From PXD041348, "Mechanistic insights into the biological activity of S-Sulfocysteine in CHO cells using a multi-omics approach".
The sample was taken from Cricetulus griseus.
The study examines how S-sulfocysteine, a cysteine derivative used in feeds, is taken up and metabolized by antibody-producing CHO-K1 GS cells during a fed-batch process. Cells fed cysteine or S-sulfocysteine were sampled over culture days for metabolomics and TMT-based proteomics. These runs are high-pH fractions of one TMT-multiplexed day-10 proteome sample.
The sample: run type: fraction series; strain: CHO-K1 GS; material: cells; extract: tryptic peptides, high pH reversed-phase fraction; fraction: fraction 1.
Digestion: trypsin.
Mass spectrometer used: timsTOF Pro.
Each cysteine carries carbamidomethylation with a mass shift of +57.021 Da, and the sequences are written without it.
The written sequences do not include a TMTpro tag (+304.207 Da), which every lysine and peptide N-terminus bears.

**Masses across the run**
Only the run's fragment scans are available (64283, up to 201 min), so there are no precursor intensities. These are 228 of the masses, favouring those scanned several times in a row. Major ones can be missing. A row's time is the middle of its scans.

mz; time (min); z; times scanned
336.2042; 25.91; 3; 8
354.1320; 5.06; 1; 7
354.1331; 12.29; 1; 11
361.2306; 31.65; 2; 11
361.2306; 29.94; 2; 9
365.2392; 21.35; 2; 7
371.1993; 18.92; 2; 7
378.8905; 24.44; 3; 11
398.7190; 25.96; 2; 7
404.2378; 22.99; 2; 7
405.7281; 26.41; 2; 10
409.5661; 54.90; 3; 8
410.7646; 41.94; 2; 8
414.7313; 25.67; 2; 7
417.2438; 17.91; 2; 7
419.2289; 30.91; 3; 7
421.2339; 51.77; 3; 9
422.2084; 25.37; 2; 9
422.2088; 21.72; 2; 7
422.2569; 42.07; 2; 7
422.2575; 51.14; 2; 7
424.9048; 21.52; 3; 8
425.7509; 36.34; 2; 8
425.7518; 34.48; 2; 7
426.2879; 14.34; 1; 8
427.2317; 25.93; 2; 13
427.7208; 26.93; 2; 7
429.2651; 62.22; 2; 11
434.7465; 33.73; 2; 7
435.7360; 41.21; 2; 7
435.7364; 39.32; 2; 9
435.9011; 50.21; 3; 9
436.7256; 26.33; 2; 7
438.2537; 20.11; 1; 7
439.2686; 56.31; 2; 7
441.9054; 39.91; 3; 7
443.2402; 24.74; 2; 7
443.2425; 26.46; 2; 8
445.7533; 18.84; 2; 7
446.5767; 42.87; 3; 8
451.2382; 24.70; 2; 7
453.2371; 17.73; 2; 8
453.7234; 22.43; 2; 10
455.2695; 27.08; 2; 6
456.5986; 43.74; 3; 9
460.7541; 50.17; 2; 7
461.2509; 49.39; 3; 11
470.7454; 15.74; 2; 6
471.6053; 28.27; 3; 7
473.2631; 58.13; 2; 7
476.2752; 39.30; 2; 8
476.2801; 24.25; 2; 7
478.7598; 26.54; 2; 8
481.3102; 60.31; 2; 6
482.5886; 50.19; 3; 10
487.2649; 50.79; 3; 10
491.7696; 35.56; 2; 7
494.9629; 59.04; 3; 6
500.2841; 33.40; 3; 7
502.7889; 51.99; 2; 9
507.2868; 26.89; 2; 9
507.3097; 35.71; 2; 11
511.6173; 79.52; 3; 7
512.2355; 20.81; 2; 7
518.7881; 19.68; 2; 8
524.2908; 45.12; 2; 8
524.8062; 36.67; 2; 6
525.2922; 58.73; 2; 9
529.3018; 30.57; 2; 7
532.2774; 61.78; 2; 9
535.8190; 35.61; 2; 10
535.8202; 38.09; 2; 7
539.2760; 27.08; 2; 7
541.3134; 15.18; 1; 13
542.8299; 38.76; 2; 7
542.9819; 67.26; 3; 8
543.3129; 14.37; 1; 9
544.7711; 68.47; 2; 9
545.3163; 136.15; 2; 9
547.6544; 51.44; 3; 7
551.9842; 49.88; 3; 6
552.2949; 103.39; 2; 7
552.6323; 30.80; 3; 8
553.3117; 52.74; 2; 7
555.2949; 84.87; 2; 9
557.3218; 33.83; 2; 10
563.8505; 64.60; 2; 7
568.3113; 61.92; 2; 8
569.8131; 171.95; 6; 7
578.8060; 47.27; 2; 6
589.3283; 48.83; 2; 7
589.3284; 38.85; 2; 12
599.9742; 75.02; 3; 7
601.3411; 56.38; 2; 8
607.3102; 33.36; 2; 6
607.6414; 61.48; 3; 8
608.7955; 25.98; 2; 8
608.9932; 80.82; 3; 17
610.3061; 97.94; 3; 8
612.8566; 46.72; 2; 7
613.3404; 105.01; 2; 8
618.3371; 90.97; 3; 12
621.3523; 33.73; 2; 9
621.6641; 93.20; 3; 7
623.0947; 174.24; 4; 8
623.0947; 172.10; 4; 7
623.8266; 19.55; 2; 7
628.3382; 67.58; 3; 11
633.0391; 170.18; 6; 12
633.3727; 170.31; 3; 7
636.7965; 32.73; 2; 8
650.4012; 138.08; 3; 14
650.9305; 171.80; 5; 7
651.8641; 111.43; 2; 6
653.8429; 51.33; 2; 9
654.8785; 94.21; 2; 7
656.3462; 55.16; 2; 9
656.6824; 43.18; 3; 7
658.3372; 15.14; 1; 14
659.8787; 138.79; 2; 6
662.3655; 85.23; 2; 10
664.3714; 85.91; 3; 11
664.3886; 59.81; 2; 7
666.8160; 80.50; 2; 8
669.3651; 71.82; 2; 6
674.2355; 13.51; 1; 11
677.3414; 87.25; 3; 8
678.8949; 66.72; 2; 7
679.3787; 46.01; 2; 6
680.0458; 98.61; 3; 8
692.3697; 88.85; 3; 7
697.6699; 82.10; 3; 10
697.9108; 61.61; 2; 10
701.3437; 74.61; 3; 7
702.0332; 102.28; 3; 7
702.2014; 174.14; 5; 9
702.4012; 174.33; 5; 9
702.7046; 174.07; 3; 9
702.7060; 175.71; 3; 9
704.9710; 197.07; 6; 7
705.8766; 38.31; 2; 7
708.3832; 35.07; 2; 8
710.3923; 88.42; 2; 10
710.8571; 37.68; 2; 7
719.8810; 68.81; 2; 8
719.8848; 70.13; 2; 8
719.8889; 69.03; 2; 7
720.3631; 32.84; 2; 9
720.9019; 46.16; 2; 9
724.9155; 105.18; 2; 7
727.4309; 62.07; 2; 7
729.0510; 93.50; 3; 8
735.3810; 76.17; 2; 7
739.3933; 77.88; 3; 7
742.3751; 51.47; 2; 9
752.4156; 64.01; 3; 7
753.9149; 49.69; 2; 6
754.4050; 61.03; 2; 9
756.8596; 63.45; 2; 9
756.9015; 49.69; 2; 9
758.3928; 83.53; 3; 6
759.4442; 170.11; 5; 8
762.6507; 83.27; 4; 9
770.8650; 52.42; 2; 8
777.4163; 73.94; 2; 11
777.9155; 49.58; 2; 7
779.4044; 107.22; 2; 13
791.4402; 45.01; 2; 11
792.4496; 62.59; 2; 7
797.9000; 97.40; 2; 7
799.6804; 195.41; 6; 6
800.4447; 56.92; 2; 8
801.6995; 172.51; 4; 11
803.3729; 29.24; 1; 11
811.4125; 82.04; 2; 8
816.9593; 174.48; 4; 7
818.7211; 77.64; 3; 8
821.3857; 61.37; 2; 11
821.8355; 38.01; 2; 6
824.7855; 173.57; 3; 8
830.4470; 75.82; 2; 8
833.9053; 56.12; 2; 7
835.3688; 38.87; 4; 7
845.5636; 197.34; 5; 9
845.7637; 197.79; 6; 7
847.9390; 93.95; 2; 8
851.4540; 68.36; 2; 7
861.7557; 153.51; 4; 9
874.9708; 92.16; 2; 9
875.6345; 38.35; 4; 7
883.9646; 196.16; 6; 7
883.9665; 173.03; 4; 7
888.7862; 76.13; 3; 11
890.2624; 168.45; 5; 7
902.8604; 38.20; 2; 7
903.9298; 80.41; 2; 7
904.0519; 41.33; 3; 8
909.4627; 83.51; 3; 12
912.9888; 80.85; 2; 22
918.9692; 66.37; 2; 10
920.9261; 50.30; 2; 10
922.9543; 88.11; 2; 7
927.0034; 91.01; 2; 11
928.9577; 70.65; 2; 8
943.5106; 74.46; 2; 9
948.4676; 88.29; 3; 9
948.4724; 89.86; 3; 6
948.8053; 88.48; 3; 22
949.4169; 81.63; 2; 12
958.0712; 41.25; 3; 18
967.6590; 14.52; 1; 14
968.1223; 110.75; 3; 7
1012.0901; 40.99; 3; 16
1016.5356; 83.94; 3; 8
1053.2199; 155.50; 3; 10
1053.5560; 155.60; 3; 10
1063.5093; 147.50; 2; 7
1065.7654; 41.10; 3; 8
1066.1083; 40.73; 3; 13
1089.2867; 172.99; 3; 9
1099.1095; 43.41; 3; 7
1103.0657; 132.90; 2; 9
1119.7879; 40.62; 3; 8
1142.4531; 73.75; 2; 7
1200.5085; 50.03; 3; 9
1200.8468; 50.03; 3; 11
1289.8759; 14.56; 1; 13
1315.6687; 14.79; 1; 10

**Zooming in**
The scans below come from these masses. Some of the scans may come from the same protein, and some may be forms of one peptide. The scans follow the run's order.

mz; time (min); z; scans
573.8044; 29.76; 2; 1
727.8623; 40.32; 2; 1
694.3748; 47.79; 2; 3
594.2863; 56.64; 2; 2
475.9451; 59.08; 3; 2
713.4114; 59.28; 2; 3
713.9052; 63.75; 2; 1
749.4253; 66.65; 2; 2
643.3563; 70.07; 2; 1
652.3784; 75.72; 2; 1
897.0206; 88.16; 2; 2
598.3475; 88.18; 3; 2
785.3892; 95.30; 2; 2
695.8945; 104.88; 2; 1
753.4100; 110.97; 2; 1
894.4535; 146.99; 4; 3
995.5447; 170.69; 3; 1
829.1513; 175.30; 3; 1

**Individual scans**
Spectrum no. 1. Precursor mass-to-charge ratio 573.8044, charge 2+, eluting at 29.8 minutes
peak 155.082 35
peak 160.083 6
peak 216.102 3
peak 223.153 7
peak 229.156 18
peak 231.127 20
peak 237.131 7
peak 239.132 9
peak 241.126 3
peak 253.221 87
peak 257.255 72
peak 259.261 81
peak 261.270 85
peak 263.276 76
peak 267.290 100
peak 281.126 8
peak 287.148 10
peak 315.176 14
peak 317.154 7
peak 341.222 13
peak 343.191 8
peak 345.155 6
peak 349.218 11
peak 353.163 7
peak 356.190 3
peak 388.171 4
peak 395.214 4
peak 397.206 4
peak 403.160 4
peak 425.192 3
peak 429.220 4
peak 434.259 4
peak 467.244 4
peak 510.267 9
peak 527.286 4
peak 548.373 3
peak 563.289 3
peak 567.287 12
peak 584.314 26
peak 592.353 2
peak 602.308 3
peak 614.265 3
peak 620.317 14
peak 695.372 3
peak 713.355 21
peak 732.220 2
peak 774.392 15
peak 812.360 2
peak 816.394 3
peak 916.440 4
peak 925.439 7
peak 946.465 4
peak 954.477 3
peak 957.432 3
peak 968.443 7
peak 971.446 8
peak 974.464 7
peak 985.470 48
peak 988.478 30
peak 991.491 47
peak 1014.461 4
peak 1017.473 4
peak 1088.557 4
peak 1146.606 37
Potential peptides:
  EEGPGPTR - high, 90%
Protein: lysophospholipase (Pnpla6, A0A9J7JI58)
Fragment ions: 527.29: y5; 584.31: y6; 713.36: y7; 434.26: b1; 563.29: b2; 620.32: b3; 774.39: b5; 356.19: y3-NH3; 510.27: y5-NH3; 567.29: y6-NH3; 602.31: b3-H2O; 954.48: b7-H2O; 1146.61: parent

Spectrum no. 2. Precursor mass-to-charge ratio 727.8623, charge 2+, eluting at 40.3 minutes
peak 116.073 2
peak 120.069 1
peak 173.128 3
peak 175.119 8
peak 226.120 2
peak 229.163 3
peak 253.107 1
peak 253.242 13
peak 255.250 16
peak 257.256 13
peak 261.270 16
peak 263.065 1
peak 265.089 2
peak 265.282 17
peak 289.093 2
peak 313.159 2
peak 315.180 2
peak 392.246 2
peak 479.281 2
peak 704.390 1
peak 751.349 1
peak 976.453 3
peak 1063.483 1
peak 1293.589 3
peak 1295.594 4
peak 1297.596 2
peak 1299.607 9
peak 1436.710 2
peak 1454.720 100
Potential peptides:
  SSPQCSESIR - high, 90%
Protein: Lysosomal Pro-X carboxypeptidase (LOC100752448, A0A8C2LLI9)
Fragment ions: 175.12: y1; 976.45: y8; 1063.48: y9; 392.25: b1; 479.28: b2; 704.39: b4; 1454.72: parent

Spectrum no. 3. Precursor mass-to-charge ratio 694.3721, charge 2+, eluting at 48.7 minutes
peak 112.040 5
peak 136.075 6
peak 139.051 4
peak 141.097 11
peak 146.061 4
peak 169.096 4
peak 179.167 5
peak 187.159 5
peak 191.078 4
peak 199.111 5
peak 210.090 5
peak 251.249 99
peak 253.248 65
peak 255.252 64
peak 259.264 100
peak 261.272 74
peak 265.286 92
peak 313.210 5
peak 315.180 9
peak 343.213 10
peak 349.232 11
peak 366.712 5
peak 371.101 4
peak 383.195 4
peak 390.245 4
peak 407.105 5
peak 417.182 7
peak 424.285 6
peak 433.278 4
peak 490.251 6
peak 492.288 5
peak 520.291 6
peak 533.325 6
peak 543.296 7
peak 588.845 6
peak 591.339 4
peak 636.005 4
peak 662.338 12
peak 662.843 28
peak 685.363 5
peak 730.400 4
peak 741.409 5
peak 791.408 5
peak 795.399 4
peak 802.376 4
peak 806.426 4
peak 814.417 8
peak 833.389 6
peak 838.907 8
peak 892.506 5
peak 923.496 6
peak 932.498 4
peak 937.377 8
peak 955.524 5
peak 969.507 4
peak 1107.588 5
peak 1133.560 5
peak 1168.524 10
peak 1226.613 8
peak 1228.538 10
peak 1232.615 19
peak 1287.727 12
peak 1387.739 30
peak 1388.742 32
Potential peptides: unassigned

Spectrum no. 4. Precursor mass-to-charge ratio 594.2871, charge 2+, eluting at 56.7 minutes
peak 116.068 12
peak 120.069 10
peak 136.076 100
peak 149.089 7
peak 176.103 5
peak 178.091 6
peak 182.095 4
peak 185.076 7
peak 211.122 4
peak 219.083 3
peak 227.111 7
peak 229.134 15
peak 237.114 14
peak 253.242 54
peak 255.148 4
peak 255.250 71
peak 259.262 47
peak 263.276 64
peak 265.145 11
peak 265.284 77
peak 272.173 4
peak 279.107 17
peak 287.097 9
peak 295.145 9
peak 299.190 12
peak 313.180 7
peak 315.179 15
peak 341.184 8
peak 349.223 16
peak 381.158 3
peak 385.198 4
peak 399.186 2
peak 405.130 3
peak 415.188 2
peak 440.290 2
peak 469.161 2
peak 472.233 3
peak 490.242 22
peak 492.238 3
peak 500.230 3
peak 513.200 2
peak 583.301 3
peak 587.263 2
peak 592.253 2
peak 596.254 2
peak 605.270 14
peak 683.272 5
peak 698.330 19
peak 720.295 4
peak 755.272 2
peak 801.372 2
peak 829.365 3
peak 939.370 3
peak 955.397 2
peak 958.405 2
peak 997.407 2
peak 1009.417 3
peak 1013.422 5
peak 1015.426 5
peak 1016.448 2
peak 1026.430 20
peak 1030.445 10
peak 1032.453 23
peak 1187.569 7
Potential peptides: no reliable match

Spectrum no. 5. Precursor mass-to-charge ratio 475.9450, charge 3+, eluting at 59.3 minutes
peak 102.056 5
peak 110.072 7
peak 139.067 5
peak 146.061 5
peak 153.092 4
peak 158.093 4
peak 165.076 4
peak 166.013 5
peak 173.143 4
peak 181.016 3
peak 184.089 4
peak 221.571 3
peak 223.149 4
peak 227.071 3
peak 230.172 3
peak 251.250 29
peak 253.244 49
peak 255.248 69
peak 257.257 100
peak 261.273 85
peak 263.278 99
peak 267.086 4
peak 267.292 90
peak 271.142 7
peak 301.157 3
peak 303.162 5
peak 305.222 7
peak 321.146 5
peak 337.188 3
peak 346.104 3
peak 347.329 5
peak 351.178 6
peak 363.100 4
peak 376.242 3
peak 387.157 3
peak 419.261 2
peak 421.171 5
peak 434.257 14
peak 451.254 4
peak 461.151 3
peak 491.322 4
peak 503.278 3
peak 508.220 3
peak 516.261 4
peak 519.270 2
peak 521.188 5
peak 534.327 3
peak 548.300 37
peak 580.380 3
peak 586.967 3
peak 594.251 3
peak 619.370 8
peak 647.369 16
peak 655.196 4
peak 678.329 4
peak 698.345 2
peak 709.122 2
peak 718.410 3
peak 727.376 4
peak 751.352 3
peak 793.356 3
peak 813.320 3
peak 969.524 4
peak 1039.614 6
Potential peptides:
  ENVAEAGK - high, 85%
  another sequence or form - very low, 15%
Protein: Protein MGARP N-terminal domain-containing protein (H671_1g2665, A0A061IPT2)
Fragment ions: 434.26: b1; 548.30: b2; 647.37: b3; 718.41: b4; 491.32: y2-NH3; 619.37: a3; 102.06: E immonium

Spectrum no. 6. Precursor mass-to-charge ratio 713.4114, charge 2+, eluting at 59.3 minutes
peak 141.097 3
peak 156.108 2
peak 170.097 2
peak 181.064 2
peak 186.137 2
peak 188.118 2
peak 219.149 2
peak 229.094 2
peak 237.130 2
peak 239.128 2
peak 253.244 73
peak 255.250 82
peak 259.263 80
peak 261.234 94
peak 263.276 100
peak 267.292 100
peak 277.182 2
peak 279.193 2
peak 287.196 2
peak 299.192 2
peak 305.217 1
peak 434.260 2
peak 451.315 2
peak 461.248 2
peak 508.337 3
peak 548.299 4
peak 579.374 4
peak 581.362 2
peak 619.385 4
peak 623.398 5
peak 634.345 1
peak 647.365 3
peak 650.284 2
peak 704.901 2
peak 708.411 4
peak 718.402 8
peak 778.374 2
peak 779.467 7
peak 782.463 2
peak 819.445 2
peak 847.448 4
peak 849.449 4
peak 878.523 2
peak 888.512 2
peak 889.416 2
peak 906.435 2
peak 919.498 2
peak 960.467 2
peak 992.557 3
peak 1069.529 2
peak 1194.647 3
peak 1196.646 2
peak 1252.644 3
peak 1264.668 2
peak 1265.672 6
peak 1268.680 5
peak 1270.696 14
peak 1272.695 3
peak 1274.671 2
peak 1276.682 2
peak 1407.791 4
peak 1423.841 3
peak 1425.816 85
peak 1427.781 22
Same neutral mass as scan 5, at another charge and at about the same time. The peaks in common include that scan's b1, b2, b3 and b4.
Potential peptides:
  ENVAEAGK - high, 90%
Protein: Protein MGARP N-terminal domain-containing protein (H671_1g2665, A0A061IPT2)
Fragment ions: 451.32: y1; 508.34: y2; 579.37: y3; 708.41: y4; 779.47: y5; 878.52: y6; 992.56: y7; 434.26: b1; 548.30: b2; 647.37: b3; 718.40: b4; 847.45: b5; 619.39: a3; 819.45: a5; 704.90: parent-NH3^2; 1425.82: parent

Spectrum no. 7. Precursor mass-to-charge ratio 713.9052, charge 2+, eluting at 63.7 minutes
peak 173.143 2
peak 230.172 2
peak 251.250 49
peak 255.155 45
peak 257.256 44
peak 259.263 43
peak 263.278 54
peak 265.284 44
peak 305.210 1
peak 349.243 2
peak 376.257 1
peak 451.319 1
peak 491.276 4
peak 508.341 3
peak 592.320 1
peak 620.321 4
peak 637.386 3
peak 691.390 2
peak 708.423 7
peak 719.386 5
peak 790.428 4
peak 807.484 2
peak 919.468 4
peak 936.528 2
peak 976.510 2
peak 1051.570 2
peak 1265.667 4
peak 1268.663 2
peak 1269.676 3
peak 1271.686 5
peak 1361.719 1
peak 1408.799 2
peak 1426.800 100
Potential peptides:
  ADEVAEGK - high, 90%
Protein: Fumarate hydratase, mitochondrial (Fh, G3H6M5)
Fragment ions: 451.32: y1; 508.34: y2; 637.39: y3; 708.42: y4; 807.48: y5; 936.53: y6; 1051.57: y7; 376.26: b1; 491.28: b2; 620.32: b3; 719.39: b4; 790.43: b5; 919.47: b6; 976.51: b7; 691.39: y4-NH3; 592.32: a3; 1426.80: parent

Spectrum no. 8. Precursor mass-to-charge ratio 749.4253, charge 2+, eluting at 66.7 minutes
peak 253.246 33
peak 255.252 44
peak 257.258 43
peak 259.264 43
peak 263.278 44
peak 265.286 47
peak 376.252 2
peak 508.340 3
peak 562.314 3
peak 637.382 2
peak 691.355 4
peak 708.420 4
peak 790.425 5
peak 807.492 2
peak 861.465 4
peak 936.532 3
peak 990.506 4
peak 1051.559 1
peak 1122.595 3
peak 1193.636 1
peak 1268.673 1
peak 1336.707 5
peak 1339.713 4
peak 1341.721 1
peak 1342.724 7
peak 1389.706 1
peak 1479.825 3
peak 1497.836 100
Compared with scan 7, this peptide measures about 71.04 Da heavier. Shared peaks include scan 7's b1, y2, y3, y4, y5, y6 and y7. Moved by the same mass: that scan's b2 to 562.31 (b3 here), b3 to 691.36 (b4 here), b4 to 790.43 (b5 here), b5 to 861.47 (b6 here), b6 to 990.51 (b7 here).
Potential peptides:
  AADEVAEGK - high, 90%
Protein: Fumarate hydratase, mitochondrial (Fh, G3H6M5)
Fragment ions: 508.34: y2; 637.38: y3; 708.42: y4; 807.49: y5; 936.53: y6; 1051.56: y7; 1122.60: y8; 376.25: b1; 562.31: b3; 691.36: b4; 790.43: b5; 861.47: b6; 990.51: b7; 1497.84: parent

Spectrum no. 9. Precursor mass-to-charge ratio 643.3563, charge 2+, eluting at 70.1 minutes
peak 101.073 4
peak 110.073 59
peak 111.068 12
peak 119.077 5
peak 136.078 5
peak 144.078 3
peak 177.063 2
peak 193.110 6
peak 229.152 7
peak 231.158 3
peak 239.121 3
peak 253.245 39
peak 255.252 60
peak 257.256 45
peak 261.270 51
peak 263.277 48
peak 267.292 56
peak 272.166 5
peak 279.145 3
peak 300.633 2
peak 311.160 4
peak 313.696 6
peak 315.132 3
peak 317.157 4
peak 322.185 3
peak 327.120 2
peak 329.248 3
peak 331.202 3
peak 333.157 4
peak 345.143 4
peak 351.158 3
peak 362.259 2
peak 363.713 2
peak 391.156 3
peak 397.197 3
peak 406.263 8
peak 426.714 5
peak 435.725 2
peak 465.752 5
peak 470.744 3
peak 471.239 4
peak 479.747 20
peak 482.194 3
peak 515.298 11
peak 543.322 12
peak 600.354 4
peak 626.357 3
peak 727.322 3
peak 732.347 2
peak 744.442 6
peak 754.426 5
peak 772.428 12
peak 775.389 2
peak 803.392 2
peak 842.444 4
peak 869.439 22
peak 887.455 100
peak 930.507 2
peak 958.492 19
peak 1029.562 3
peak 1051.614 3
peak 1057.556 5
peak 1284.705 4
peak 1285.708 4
Potential peptides:
  THTQDAVPL - high, 95%
Protein: Fumarate hydratase, mitochondrial (Fh, G3H6M5)
Fragment ions: 229.15: y2; 406.26: b1; 543.32: b2; 772.43: b4; 887.46: b5; 958.49: b6; 479.75: b6^2; 1057.56: b7; 626.36: b3-H2O; 869.44: b5-H2O; 470.74: b6-H2O^2; 471.24: b6-NH3^2; 1029.56: a7; 1285.71: parent; 315.13: int QDA; 345.14: int TQD; 110.07: H immonium

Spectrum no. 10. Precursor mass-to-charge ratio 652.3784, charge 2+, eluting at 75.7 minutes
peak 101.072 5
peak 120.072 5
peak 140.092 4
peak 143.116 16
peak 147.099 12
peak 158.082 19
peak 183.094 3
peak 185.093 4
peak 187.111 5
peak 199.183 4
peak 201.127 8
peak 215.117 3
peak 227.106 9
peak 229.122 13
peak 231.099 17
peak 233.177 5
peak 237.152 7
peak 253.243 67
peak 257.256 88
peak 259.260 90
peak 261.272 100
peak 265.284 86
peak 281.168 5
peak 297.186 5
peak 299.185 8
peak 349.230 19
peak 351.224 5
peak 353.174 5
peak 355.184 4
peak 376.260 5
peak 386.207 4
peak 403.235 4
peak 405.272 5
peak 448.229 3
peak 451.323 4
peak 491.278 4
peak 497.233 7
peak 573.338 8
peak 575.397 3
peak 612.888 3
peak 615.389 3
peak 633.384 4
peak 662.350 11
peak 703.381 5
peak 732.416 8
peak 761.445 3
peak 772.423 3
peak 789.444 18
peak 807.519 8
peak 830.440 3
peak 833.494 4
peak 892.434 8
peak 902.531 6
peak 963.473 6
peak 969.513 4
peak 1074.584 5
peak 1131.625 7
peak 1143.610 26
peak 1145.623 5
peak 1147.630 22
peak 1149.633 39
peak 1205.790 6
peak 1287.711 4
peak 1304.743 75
Potential peptides: unidentified

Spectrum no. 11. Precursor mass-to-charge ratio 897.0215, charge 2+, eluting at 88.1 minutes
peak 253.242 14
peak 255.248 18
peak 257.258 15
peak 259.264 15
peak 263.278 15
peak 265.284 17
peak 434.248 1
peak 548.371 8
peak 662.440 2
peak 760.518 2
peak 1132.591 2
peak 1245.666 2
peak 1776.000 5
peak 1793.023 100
Potential peptides:
  EVEQNEVIPK - high, 90%
Protein: Syndecan (Sdc4, G3HLT3)
Fragment ions: 548.37: y2; 760.52: y4; 1132.59: b7; 1245.67: b8; 1793.02: parent

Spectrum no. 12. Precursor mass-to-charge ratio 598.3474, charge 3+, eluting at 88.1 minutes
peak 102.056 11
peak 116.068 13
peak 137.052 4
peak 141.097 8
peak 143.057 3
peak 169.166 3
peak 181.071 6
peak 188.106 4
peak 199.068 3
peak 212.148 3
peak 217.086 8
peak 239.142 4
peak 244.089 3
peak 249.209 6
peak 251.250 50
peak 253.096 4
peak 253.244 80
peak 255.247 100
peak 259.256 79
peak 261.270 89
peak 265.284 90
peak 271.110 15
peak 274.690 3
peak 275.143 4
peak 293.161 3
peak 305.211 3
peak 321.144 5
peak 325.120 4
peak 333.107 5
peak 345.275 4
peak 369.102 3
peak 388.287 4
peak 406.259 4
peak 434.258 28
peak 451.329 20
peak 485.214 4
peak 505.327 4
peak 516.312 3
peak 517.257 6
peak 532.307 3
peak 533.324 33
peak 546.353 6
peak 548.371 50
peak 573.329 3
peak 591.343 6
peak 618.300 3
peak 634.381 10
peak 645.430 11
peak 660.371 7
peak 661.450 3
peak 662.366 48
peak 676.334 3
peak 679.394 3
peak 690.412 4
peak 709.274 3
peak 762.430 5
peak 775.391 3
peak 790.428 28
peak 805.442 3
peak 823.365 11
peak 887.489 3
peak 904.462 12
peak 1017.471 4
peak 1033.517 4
Potential peptides:
  EVEQNEVIPK - very high, 99%
Protein: Syndecan (Sdc4, G3HLT3)
Fragment ions: 548.37: y2; 274.69: y2^2; 661.45: y3; 434.26: b1; 533.32: b2; 662.37: b3; 790.43: b4; 904.46: b5; 1033.52: b6; 406.26: a1; 505.33: a2; 634.38: a3; 762.43: a4; 102.06: E immonium; 305.21: tag ion

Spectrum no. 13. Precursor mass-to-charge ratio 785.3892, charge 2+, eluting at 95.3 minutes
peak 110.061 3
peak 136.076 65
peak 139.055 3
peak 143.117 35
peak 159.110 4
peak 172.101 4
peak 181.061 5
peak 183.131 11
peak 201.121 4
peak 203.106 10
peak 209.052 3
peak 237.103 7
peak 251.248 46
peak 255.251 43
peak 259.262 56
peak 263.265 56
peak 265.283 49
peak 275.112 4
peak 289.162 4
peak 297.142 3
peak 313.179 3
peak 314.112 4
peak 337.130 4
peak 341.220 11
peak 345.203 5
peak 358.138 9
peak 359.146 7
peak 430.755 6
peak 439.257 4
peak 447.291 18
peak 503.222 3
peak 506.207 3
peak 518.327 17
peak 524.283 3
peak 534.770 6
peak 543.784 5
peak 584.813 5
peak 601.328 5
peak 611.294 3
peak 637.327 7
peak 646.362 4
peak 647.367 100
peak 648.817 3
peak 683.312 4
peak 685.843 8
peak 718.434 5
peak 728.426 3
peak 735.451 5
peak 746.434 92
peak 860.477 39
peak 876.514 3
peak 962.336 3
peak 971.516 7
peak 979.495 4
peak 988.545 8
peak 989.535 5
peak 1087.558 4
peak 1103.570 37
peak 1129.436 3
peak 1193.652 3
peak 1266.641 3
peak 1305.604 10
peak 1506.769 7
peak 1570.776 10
Potential peptides:
  AAAEVNQDYGLD - very high, 99%
Protein: Fumarate hydratase, mitochondrial (Fh, G3H6M5)
Fragment ions: 447.29: b2; 518.33: b3; 647.37: b4; 746.43: b5; 860.48: b6; 988.55: b7; 1103.57: b8; 1266.64: b9; 728.43: b5-H2O; 971.52: b7-NH3; 358.14: int NQD; 136.08: Y immonium

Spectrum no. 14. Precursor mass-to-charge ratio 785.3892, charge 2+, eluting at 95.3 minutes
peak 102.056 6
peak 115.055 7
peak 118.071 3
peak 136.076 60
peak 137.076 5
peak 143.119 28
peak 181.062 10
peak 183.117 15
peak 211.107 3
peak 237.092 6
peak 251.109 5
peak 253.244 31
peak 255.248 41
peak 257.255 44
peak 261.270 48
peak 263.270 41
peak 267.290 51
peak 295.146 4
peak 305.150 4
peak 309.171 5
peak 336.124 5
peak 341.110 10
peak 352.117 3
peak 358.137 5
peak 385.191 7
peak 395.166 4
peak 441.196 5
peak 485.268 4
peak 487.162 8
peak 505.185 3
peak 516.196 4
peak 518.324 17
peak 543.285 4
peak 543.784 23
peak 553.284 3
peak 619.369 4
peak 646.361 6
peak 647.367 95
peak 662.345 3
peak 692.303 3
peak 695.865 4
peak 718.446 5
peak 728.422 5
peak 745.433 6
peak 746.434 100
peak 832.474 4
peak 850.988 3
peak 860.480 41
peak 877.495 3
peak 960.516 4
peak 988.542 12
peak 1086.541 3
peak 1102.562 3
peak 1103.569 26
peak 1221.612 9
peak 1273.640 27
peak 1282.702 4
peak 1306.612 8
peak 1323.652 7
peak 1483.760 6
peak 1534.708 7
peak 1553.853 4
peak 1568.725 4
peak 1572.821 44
Same precursor as scan 13 and at about the same time. The peaks in common include that scan's b3, b4, b5, b6, b7 and b8.
Potential peptides:
  AAAEVNQDYGLD - very high, 99%
Protein: Fumarate hydratase, mitochondrial (Fh, G3H6M5)
Fragment ions: 518.32: b3; 647.37: b4; 746.43: b5; 860.48: b6; 988.54: b7; 1103.57: b8; 1323.65: b10; 728.42: b5-H2O; 1086.54: b8-NH3; 1306.61: b10-NH3; 619.37: a4; 718.45: a5; 358.14: int NQD; 102.06: E immonium; 136.08: Y immonium

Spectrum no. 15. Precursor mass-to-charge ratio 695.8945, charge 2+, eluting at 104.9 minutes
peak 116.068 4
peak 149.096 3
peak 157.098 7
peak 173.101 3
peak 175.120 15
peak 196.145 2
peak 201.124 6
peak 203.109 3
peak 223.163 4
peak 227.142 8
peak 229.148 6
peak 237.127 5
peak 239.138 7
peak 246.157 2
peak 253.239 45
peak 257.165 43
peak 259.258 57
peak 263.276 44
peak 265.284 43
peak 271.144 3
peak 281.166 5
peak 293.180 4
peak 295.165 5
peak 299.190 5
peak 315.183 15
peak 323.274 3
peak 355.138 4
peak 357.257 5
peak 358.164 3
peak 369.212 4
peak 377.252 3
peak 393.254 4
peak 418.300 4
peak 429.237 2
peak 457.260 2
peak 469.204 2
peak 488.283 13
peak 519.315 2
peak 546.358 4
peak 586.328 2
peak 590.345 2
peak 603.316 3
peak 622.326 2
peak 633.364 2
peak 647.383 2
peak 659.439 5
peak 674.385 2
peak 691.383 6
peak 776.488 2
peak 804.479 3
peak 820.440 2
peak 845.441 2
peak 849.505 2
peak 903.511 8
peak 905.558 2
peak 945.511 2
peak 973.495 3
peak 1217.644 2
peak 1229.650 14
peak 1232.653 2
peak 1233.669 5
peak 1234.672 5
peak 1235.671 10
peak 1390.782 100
Potential peptides:
  LQIEDLEAR - high, 90%
Protein: Cartilage intermediate layer protein 1 (H671_1g1167, A0A061INW2)
Fragment ions: 175.12: y1; 246.16: y2; 488.28: y4; 603.32: y5; 845.44: y7; 973.50: y8; 418.30: b1; 546.36: b2; 659.44: b3; 903.51: b5; 358.16: y6-NH3^2; 1390.78: parent

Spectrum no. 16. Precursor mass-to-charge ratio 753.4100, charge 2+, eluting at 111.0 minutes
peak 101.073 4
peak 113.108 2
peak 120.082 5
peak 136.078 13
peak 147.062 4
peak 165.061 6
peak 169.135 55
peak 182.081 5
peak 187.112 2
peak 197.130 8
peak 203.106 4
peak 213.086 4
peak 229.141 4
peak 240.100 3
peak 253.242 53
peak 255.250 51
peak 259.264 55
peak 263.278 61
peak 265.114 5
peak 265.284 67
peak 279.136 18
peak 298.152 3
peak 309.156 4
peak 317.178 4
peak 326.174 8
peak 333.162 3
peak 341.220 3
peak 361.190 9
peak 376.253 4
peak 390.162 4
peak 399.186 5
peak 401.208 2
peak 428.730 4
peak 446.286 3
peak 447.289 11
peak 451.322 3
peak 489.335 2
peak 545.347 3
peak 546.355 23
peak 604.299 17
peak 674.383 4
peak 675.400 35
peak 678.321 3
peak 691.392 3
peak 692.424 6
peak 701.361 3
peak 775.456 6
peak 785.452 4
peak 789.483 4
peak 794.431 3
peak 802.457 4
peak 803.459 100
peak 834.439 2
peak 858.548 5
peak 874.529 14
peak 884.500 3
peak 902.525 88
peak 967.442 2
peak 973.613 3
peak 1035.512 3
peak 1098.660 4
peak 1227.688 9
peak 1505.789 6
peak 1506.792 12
Potential peptides:
  AAVEQVPVEPY - very high, 99%
Protein: 3-methyl-2-oxobutanoate dehydrogenase (2-methylpropanoyl-transferring) (Bckdhb, A0A9J7FSM8)
Fragment ions: 182.08: y1; 279.14: y2; 604.30: y5; 376.25: b1; 447.29: b2; 546.36: b3; 675.40: b4; 803.46: b5; 902.53: b6; 1098.66: b8; 1227.69: b9; 390.16: y3-H2O; 785.45: b5-H2O; 874.53: a6; 326.17: int PVE; 136.08: Y immonium

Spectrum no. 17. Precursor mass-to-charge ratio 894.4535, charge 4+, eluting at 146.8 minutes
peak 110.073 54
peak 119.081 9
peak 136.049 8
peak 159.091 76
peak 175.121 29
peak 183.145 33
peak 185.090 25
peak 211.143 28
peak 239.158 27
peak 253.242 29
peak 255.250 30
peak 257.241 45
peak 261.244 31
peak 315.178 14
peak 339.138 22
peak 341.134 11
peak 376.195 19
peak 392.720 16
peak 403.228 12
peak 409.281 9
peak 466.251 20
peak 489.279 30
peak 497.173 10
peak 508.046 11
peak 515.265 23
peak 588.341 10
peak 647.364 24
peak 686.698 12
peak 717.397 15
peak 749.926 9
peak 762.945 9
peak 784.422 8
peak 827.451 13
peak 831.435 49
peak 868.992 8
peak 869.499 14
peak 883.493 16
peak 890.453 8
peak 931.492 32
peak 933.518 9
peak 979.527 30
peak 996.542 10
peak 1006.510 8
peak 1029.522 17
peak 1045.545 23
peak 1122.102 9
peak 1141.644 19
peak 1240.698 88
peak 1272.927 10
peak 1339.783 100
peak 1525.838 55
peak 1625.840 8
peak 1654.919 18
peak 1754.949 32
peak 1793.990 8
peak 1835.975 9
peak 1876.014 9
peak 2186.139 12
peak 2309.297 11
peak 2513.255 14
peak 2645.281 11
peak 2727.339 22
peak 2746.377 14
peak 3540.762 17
Potential peptides:
  LNDHFPLVVWQTGSGTQTNMNVNEVISNR - very high, 99%
Protein: Fumarate hydratase, mitochondrial (Fh, G3H6M5)
Fragment ions: 175.12: y1; 376.20: y3; 489.28: y4; 588.34: y5; 717.40: y6; 831.44: y7; 647.36: b3; 784.42: b4; 392.72: b4^2; 931.49: b5; 466.25: b5^2; 1141.64: b7; 1240.70: b8; 1339.78: b9; 1525.84: b10; 827.45: b11^2; 1754.95: b12; 2645.28: b21; 868.99: b12-H2O^2; 1793.99: b13-H2O; 2513.26: b20-H2O; 2727.34: b22-NH3; 211.14: int PL; 409.28: int PLVV; 110.07: H immonium; 159.09: W immonium; 869.50: b12-H2O^2 13C

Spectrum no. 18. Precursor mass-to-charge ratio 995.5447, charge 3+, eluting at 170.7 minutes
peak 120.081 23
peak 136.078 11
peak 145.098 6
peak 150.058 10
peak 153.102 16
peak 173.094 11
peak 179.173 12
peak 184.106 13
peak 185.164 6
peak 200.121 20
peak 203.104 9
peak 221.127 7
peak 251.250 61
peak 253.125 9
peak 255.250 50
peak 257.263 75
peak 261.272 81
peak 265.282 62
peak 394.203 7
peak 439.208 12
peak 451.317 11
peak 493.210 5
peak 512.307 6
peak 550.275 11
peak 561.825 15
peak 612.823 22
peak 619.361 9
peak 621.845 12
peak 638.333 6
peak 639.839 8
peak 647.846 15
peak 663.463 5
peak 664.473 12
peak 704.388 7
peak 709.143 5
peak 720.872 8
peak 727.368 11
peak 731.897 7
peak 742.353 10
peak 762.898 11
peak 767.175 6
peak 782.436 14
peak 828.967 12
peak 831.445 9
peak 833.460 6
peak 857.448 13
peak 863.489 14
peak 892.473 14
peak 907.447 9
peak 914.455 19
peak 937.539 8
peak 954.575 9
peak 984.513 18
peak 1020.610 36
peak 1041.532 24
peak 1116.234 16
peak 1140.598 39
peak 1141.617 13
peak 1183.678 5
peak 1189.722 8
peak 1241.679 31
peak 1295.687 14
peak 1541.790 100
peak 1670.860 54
Potential peptides:
  FVSGSMAGVTAQTFIYPMEVLK - high, 90%
Protein: Mitochondrial adenyl nucleotide antiporter SLC25A24 (Slc25a24, A0A8C2MCZ0)
Fragment ions: 451.32: y1; 663.46: y3; 1020.61: y6; 1183.68: y7; 782.44: b5; 984.51: b7; 1041.53: b8; 1140.60: b9; 1541.79: b13; 863.49: y12-H2O^2; 1670.86: b14-H2O; 120.08: F immonium; 136.08: Y immonium

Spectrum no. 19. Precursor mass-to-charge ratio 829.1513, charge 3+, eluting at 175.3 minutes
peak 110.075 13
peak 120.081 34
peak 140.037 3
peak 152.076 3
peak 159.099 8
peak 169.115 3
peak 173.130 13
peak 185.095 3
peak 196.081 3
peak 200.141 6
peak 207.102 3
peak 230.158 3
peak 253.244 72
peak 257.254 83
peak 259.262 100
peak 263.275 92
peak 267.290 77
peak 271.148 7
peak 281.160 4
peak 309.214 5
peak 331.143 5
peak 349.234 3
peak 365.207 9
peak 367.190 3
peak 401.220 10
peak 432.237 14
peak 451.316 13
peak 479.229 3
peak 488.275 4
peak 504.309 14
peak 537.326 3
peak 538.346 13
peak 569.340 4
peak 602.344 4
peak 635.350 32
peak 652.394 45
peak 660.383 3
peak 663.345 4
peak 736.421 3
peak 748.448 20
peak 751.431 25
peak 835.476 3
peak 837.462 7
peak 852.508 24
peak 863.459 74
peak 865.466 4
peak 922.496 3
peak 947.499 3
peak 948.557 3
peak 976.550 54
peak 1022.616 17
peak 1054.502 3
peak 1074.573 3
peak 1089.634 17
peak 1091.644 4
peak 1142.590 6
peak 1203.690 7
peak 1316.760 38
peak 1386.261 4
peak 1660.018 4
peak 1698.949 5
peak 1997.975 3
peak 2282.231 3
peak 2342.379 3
Potential peptides:
  QAMIDIINLFGLTVNSK - very high, 99%
Protein: Carnitine O-palmitoyltransferase 1, liver isoform (Cpt1a, A0A8C2QKQ4)
Fragment ions: 451.32: y1; 538.35: y2; 652.39: y3; 852.51: y5; 1022.62: y7; 504.31: b2; 635.35: b3; 748.45: b4; 863.46: b5; 976.55: b6; 1089.63: b7; 1203.69: b8; 1316.76: b9; 835.48: y5-NH3; 948.56: y6-NH3; 120.08: F immonium

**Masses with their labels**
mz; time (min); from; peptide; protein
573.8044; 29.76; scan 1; EEGPGPTR; Pnpla6
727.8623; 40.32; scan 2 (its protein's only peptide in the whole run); SSPQCSESIR; Lysosomal Pro-X carboxypeptidase (A0A8C2LLI9) (rests on one peptide)
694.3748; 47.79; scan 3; unknown; -
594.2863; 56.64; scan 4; unknown; -
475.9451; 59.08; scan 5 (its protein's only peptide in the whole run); ENVAEAGK; Protein MGARP N-terminal domain-containing protein (A0A061IPT2) (rests on one peptide)
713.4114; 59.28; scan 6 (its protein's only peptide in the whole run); ENVAEAGK; Protein MGARP N-terminal domain-containing protein (A0A061IPT2) (rests on one peptide)
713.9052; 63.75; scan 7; ADEVAEGK; Fumarate hydratase, mitochondrial (G3H6M5)
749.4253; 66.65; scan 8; AADEVAEGK; Fumarate hydratase, mitochondrial (G3H6M5)
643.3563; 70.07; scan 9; THTQDAVPL; Fumarate hydratase, mitochondrial (G3H6M5)
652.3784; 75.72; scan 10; unknown; -
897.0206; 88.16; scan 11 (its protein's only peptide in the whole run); EVEQNEVIPK; Sdc4 (rests on one peptide)
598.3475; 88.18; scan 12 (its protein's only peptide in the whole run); EVEQNEVIPK; Sdc4 (rests on one peptide)
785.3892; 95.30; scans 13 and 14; AAAEVNQDYGLD; Fumarate hydratase, mitochondrial (G3H6M5)
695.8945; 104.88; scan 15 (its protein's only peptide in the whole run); LQIEDLEAR; Cartilage intermediate layer protein 1 (A0A061INW2) (rests on one peptide)
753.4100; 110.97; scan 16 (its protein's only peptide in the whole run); AAVEQVPVEPY; Bckdhb (rests on one peptide)
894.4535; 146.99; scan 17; LNDHFPLVVWQTGSGTQTNMNVNEVISNR; Fumarate hydratase, mitochondrial (G3H6M5)
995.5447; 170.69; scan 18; FVSGSMAGVTAQTFIYPMEVLK; Slc25a24
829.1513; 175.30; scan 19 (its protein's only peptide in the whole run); QAMIDIINLFGLTVNSK; Cpt1a (rests on one peptide)

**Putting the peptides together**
- Scans 7, 8, 9, 13, 14 and 17: 5 peptides of Fumarate hydratase, mitochondrial (Fh, G3H6M5). These scans cover residues 99-110, 120-157 and 231-239 of its 507 residues.